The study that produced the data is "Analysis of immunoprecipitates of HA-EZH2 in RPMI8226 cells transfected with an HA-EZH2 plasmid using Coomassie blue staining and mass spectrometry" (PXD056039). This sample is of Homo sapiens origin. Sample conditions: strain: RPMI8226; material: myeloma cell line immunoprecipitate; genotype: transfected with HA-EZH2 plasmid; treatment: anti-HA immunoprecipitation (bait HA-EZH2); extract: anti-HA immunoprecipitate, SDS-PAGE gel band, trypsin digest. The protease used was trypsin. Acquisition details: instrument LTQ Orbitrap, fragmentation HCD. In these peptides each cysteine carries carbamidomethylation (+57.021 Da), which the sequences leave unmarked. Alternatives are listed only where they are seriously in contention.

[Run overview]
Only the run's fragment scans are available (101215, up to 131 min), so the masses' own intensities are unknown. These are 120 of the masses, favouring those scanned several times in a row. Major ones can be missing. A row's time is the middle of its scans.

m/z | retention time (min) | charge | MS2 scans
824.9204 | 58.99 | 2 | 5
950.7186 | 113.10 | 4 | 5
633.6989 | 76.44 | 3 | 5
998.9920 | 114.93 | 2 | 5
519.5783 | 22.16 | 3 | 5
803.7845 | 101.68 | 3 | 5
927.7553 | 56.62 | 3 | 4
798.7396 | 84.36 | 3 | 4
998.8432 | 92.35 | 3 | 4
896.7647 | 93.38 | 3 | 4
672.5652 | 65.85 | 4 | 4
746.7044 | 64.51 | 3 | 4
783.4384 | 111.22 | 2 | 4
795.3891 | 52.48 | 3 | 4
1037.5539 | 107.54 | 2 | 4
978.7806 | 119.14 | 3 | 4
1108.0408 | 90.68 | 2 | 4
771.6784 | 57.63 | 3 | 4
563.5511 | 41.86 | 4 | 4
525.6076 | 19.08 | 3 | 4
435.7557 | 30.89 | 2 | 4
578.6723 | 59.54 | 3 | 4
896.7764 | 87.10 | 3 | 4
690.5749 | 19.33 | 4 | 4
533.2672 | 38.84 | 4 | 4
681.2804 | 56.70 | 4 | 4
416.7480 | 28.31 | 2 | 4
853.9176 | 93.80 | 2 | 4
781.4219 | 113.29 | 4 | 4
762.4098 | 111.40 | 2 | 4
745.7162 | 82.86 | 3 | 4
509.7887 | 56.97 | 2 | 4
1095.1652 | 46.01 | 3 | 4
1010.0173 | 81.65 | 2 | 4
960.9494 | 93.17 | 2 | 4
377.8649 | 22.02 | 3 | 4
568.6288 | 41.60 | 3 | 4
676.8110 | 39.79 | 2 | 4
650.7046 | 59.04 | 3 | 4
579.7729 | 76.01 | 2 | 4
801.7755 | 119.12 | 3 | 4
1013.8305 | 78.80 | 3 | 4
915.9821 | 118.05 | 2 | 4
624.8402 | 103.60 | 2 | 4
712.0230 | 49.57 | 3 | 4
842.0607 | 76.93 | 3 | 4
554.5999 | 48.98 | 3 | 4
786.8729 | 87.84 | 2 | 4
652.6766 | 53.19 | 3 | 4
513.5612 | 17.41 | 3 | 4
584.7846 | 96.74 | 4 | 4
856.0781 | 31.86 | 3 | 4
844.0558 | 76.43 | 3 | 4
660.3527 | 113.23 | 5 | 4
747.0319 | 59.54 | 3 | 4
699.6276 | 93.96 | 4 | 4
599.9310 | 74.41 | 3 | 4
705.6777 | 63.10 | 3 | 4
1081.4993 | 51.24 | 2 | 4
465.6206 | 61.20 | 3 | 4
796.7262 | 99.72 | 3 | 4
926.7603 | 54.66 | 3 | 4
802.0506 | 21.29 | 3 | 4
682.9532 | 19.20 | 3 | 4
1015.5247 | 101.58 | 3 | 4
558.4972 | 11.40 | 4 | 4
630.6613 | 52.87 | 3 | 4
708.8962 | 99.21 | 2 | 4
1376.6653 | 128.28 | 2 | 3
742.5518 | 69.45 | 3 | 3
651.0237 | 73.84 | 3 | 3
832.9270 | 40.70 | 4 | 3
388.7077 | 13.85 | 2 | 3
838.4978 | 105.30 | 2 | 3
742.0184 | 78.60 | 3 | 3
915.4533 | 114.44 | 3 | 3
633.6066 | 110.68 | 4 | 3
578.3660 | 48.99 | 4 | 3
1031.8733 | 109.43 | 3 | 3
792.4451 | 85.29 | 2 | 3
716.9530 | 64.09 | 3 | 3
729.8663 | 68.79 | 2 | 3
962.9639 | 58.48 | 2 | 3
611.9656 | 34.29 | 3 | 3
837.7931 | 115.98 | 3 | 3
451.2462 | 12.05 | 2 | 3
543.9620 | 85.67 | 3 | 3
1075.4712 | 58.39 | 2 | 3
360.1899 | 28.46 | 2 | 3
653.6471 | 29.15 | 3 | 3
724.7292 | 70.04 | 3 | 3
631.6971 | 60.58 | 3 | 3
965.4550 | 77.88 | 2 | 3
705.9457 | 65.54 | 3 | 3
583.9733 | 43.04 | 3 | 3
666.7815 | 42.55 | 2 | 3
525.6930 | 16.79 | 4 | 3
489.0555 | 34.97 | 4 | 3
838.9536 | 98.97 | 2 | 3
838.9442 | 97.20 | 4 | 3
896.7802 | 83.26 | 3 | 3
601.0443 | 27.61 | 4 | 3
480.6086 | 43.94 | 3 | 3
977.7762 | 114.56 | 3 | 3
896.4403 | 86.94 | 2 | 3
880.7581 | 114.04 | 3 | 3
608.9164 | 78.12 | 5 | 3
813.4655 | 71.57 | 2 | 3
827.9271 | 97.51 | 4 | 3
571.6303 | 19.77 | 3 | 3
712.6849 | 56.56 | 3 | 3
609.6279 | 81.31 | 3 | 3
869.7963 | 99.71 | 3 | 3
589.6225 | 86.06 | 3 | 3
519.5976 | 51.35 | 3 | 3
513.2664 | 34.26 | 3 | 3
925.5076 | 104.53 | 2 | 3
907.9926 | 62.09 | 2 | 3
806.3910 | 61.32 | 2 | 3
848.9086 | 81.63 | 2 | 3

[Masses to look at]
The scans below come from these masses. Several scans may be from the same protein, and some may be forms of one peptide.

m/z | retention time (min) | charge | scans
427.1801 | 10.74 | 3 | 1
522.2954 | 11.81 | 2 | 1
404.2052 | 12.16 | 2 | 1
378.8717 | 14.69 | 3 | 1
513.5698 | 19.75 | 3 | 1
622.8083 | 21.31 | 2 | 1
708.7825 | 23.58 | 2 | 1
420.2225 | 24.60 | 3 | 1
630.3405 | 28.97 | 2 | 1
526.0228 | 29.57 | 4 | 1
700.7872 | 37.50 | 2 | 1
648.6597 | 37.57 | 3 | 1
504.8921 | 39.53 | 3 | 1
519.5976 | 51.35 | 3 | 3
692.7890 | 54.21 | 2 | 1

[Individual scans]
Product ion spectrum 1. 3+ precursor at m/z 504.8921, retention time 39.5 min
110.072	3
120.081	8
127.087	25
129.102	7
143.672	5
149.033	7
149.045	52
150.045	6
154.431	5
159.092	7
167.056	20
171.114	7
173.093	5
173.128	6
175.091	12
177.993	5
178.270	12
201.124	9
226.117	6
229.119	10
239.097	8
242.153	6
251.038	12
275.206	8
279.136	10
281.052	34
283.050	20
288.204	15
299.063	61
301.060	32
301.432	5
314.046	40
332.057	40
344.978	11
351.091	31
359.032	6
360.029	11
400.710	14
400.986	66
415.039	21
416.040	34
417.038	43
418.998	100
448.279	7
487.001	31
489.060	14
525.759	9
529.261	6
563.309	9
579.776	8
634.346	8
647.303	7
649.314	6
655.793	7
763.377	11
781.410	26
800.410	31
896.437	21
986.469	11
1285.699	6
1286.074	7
Call: AMEMTWNNMEKK
Match confidence: 40%
Other possibilities: nothing close
Source protein: Nucleolar transcription factor 1 (UBTF, P17480), if the peptide is right
Ion assignments: 275.21 y2+; 763.38 y6+; 525.76 y8++; 655.79 y10++; 129.10 y1-H2O+; 175.09 a2+; 159.09 imm W

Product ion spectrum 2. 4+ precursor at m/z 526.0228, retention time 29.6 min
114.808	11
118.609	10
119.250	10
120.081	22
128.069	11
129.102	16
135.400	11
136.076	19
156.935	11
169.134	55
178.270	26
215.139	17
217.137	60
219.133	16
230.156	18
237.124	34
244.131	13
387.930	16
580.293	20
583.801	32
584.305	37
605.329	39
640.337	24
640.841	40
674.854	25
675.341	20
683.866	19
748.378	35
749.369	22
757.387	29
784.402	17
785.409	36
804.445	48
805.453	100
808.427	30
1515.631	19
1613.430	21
Call: RQLQEERPELSESELTR as its M+1 isotope
Match confidence: 85%
Other possibilities: nothing close
Source protein: Nucleolar transcription factor 1 (UBTF, P17480)
Ion assignments: 605.33 y5+; 784.40 b6+; 583.80 b9++; 640.34 b10++; 683.87 b11++; 748.38 b12++; 674.85 b11-H2O++; 675.34 b11-NH3++; 584.31 b9++ iso1; 640.84 b10++ iso1; 785.41 b6+ iso1

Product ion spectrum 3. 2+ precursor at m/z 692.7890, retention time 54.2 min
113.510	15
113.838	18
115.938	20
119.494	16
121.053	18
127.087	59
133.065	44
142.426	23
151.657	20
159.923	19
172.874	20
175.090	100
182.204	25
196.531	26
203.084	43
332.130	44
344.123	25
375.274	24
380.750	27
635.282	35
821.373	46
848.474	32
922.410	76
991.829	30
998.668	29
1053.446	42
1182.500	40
Call: AMEMTWNNMEK
Match confidence: 99%
Other possibilities: nothing close
Source protein: Nucleolar transcription factor 1 (UBTF, P17480)
Ion assignments: 635.28 y5+; 821.37 y6+; 922.41 y7+; 1053.45 y8+; 1182.50 y9+; 203.08 b2+; 332.13 b3+; 175.09 a2+

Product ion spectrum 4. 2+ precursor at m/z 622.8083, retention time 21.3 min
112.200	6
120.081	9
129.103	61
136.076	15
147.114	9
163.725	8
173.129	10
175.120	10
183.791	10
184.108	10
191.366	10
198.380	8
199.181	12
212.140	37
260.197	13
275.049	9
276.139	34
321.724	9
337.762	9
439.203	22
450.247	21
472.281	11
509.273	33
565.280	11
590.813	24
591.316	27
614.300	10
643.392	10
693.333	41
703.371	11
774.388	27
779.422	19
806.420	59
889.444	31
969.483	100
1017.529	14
Call: M(+15.99)KYIQDFQR
Match confidence: 99%
Other possibilities: nothing close
Source protein: Nucleolar transcription factor 1 (UBTF, P17480)
Ion assignments: 175.12 y1+; 450.25 y3+; 565.28 y4+; 693.33 y5+; 806.42 y6+; 969.48 y7+; 276.14 b2+; 439.20 b3+; 212.14 b2-CH4SO+; 590.81 precursor-CH4SO++; 614.30 precursor-NH3++; 120.08 imm F; 136.08 imm Y; 591.32 precursor-CH4SO++ iso1

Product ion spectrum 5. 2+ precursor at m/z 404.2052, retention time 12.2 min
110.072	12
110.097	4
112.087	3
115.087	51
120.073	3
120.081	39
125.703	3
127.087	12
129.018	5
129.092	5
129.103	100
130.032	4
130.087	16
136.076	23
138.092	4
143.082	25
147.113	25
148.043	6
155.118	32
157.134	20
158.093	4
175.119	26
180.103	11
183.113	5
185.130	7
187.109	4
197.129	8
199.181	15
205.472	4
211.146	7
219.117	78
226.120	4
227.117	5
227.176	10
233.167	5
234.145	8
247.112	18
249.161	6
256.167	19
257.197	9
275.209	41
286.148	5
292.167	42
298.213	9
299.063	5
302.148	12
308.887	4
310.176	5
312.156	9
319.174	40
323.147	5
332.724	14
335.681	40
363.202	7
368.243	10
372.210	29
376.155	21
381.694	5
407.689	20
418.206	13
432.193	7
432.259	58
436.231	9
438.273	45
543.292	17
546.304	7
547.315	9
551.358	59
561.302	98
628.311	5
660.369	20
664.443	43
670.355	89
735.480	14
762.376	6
Call: M(+15.99)VEIGSR
Match confidence: 99%
Other possibilities: nothing close
Source protein: Nucleolar transcription factor 1 (UBTF, P17480)
Ion assignments: 175.12 y1+; 319.17 y3+; 432.26 y4+; 561.30 y5+; 660.37 y6+; 247.11 b2+; 376.16 b3+; 158.09 y1-NH3+; 302.15 y3-NH3+; 543.29 y5-H2O+; 183.11 b2-CH4SO+; 312.16 b3-CH4SO+; 219.12 a2+; 372.21 precursor-CH4SO++; 112.09 imm R-NH3

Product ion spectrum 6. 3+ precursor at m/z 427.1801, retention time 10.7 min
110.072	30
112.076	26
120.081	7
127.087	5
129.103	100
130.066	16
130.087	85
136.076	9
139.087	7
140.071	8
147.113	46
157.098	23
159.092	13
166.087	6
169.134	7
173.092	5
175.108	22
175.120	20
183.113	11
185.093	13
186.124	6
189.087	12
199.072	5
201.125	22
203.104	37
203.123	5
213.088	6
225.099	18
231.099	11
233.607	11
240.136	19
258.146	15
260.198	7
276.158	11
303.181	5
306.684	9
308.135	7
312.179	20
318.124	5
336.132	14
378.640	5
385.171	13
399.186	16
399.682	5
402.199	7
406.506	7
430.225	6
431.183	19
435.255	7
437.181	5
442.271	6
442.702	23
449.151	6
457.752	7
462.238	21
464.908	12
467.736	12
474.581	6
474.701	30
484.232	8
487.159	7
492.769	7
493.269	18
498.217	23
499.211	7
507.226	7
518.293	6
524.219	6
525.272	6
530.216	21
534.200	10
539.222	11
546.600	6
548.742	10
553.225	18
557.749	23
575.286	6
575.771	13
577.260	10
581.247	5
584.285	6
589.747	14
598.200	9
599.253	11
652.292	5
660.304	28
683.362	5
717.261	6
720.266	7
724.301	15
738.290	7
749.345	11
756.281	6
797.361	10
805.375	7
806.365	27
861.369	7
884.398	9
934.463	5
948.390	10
Call: TTESHM(+15.99)DWEK
Match confidence: 99%
Other possibilities: nothing close
Source protein: Nucleolar transcription factor 1 (UBTF, P17480)
Ion assignments: 147.11 y1+; 276.16 y2+; 462.24 y3+; 577.26 y4+; 724.30 y5+; 861.37 y6+; 431.18 y6++; 948.39 y7+; 474.70 y7++; 539.22 y8++; 589.75 y9++; 203.10 b2+; 129.10 y1-H2O+; 130.09 y1-NH3+; 258.15 y2-H2O+; 130.07 y2-NH3++; 660.30 y5-CH4SO+; 797.36 y6-CH4SO+; 399.19 y6-CH4SO++; 884.40 y7-CH4SO+; 442.70 y7-CH4SO++; 507.23 y8-CH4SO++; 530.22 y8-H2O++; 557.75 y9-CH4SO++; 185.09 b2-H2O+; 175.11 a2+; 449.15 int. M(+15.99)DW; 487.16 int. SHM(+15.99)D; 110.07 imm H; 159.09 imm W

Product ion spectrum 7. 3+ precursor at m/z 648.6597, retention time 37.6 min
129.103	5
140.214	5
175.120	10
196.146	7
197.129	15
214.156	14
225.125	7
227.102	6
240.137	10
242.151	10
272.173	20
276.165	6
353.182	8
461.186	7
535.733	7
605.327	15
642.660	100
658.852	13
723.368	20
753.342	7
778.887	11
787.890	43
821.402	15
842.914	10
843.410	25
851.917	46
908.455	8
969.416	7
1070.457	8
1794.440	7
Call: QLQEERPELSESELTR
Match confidence: 99%
Other possibilities: nothing close
Source protein: Nucleolar transcription factor 1 (UBTF, P17480)
Ion assignments: 175.12 y1+; 276.17 y2+; 605.33 y5+; 821.40 y7+; 658.85 y11++; 723.37 y12++; 787.89 y13++; 851.92 y14++; 908.46 y15++; 242.15 b2+; 778.89 y13-H2O++; 842.91 y14-H2O++; 843.41 y14-NH3++; 225.13 b2-NH3+; 353.18 b3-NH3+; 214.16 a2+; 642.66 precursor-H2O+++; 227.10 int. PE

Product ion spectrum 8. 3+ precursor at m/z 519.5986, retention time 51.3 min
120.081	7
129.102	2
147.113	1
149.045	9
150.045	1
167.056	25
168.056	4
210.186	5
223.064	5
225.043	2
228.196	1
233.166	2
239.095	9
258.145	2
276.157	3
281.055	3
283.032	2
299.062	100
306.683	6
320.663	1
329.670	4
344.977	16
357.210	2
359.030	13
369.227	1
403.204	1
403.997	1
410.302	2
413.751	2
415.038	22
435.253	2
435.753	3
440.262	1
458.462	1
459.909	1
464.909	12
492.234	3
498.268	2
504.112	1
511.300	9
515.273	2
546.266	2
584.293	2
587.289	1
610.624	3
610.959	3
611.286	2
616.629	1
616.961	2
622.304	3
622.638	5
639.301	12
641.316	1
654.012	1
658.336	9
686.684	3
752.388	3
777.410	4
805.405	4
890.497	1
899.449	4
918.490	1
Call: RPVSAM(+15.99)FIFSEEK
Match confidence: 99%
Other possibilities: nothing close
Source protein: Nucleolar transcription factor 1 (UBTF, P17480)
Ion assignments: 147.11 y1+; 276.16 y2+; 492.23 y4+; 639.30 y5+; 752.39 y6+; 899.45 y7+; 440.26 b4+; 511.30 b5+; 658.34 b6+; 329.67 b6++; 805.41 b7+; 403.20 b7++; 918.49 b8+; 641.32 b11++; 129.10 y1-H2O+; 258.15 y2-H2O+; 320.66 b6-H2O++; 777.41 a7+; 890.50 a8+; 498.27 precursor-CH4SO+++; 120.08 imm F

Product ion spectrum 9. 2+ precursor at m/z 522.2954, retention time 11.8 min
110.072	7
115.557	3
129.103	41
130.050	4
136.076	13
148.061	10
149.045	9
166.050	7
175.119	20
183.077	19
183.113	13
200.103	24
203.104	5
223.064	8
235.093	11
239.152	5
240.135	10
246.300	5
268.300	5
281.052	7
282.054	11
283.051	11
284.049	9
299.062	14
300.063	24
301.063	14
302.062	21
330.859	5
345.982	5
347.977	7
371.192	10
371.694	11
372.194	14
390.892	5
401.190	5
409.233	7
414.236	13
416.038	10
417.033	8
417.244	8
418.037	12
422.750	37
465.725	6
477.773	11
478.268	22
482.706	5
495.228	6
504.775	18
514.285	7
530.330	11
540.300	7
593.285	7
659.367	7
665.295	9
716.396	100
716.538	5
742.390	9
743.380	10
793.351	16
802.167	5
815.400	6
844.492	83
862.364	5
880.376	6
Call: AQKGELLER
Match confidence: 99%
Other possibilities: nothing close
Source protein: Centromere/kinetochore protein zw10 homolog (ZW10, O43264)
Ion assignments: 175.12 y1+; 417.24 y3+; 530.33 y4+; 659.37 y5+; 716.40 y6+; 844.49 y7+; 422.75 y7++; 200.10 b2+; 414.24 y7-NH3++; 477.77 y8-H2O++; 478.27 y8-NH3++; 183.08 b2-NH3+

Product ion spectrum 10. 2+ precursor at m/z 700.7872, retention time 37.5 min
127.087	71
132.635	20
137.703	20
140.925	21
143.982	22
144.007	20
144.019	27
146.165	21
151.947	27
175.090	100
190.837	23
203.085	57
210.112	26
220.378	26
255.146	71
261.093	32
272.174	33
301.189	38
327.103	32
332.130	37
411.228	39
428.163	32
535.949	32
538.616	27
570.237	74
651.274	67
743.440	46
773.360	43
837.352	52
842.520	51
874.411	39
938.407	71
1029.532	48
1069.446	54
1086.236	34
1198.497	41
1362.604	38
Compared with scan 3, the neutral mass is about 16.00 Da heavier. Recurring here: scan 3's b2+ and b3+. Moved by the same mass: scan 3's y5+ to 651.27, y6+ to 837.35, y7+ to 938.41, y8+ to 1069.45, y9+ to 1198.50.
Call: AMEMTWNNM(+15.99)EK
Match confidence: 99%
Other possibilities: nothing close
Source protein: Nucleolar transcription factor 1 (UBTF, P17480)
Ion assignments: 651.27 y5+; 837.35 y6+; 938.41 y7+; 1069.45 y8+; 1198.50 y9+; 203.09 b2+; 332.13 b3+; 773.36 y6-CH4SO+; 874.41 y7-CH4SO+; 175.09 a2+

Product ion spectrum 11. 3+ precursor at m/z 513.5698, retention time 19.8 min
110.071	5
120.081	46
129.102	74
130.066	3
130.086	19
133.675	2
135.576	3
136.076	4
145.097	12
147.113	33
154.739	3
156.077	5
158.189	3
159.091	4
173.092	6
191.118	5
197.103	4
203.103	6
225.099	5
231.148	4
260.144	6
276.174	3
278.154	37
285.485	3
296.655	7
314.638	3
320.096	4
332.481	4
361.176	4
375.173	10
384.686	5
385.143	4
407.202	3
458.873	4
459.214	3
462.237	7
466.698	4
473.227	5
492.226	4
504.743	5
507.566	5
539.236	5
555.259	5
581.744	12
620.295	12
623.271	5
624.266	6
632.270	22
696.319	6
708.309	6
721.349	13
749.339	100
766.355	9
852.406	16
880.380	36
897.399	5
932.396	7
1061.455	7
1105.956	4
Call: FKTTESHMDWEK
Match confidence: 99%
Other possibilities: nothing close
Source protein: Nucleolar transcription factor 1 (UBTF, P17480)
Ion assignments: 147.11 y1+; 462.24 y3+; 708.31 y5+; 932.40 y7+; 466.70 y7++; 1061.46 y8+; 581.74 y9++; 696.32 y11++; 276.17 b2+; 539.24 b9++; 632.27 b10++; 129.10 y1-H2O+; 130.09 y1-NH3+; 130.07 y2-NH3++; 407.20 b7-H2O++; 623.27 b10-H2O++; 507.57 precursor-H2O+++; 110.07 imm H; 120.08 imm F; 159.09 imm W

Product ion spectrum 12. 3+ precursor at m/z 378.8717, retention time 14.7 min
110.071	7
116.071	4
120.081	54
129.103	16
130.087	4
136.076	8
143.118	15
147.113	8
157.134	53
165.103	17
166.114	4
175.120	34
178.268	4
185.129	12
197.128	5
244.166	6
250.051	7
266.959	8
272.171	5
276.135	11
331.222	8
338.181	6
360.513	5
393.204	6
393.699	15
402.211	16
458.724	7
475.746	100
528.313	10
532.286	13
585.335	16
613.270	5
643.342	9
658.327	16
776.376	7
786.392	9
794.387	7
Call: ALFQNTERR
Match confidence: 99%
Other possibilities: nothing close
Source protein: Centromere/kinetochore protein zw10 homolog (ZW10, O43264)
Ion assignments: 175.12 y1+; 331.22 y2+; 166.11 y2++; 338.18 y5++; 402.21 y6++; 475.75 y7++; 532.29 y8++; 185.13 b2+; 393.20 y6-H2O++; 393.70 y6-NH3++; 658.33 b6-NH3+; 157.13 a2+; 276.14 int. FQ; 120.08 imm F

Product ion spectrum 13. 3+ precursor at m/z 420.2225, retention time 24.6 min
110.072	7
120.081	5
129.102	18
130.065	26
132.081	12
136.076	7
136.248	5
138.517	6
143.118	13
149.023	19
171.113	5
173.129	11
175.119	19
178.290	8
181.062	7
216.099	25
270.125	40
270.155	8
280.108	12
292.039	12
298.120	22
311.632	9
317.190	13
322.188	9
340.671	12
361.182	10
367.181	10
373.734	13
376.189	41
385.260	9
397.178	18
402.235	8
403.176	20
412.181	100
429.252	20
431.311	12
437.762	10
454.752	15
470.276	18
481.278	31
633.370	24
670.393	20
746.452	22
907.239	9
Call: (-17.03)-QWSQLSDKKR
Match confidence: 99%
Other possibilities: nothing close
Source protein: Nucleolar transcription factor 1 (UBTF, P17480)
Ion assignments: 175.12 y1+; 431.31 y3+; 633.37 y5+; 317.19 y5++; 746.45 y6+; 373.73 y6++; 437.76 y7++; 481.28 y8++; 298.12 b2+; 429.25 y7-NH3++; 280.11 b2-H2O+; 270.13 a2+

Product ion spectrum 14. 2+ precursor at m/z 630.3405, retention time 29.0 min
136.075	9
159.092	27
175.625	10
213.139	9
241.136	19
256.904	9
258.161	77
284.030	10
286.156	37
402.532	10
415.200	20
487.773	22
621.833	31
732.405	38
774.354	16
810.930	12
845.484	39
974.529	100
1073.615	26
Call: WVEISNEVRK
Match confidence: 90%
Other possibilities: nothing close
Source protein: Nucleolar transcription factor 1 (UBTF, P17480)
Ion assignments: 732.41 y6+; 845.48 y7+; 974.53 y8+; 487.77 y8++; 1073.62 y9+; 286.16 b2+; 415.20 b3+; 258.16 a2+; 621.83 precursor-NH3++; 159.09 imm W

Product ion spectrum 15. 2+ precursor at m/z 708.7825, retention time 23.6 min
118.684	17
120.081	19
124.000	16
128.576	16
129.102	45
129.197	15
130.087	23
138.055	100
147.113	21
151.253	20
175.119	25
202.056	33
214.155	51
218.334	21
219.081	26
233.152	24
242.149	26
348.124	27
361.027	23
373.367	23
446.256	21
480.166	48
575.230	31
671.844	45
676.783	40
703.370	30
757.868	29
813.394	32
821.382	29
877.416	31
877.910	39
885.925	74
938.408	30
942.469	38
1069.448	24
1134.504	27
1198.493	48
Relative to scan 10, the neutral mass is about 15.99 Da heavier. Recurring here: scan 10's y7+, y8+ and y9+. Moved by the same mass: scan 10's b2+ to 219.08, b3+ to 348.12.
Call: AM(+15.99)EMTWNNM(+15.99)EK
Match confidence: 90%
Other possibilities: nothing close
Source protein: Nucleolar transcription factor 1 (UBTF, P17480)
Ion assignments: 147.11 y1+; 938.41 y7+; 1069.45 y8+; 1198.49 y9+; 219.08 b2+; 348.12 b3+; 129.10 y1-H2O+; 130.09 y1-NH3+; 676.78 precursor-CH4SO++

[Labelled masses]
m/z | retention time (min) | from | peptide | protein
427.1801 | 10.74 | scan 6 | TTESHM(+15.99)DWEK | UBTF
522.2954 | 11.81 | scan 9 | AQKGELLER | ZW10
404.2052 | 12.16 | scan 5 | M(+15.99)VEIGSR | UBTF
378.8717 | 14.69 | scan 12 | ALFQNTERR | ZW10
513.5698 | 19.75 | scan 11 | FKTTESHMDWEK | UBTF
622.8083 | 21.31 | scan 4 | M(+15.99)KYIQDFQR | UBTF
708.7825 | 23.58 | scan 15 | AM(+15.99)EMTWNNM(+15.99)EK | UBTF
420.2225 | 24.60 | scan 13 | (-17.03)-QWSQLSDKKR | UBTF
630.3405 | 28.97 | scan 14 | WVEISNEVRK | UBTF
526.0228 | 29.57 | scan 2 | RQLQEERPELSESELTR as its M+1 isotope | UBTF
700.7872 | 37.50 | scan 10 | AMEMTWNNM(+15.99)EK | UBTF
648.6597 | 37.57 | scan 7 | QLQEERPELSESELTR | UBTF
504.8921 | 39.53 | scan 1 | AMEMTWNNMEKK (only a guess) | UBTF, if the peptide is right
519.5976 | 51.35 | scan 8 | RPVSAM(+15.99)FIFSEEK | UBTF
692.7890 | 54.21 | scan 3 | AMEMTWNNMEK | UBTF

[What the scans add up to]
- Scans 2, 3, 4, 5, 6, 7, 8, 10, 11, 13, 14 and 15: 10 peptides of Nucleolar transcription factor 1 (UBTF, P17480). These scans cover residues 46-57, 72-81, 159-167, 233-242, 409-421, 423-439, 514-524 and 597-603 of its 764 residues. Scan 1 may belong here too.
- Scans 9 and 12: 2 peptides of Centromere/kinetochore protein zw10 homolog (ZW10, O43264). These scans cover residues 595-603 and 763-771 of its 779 residues.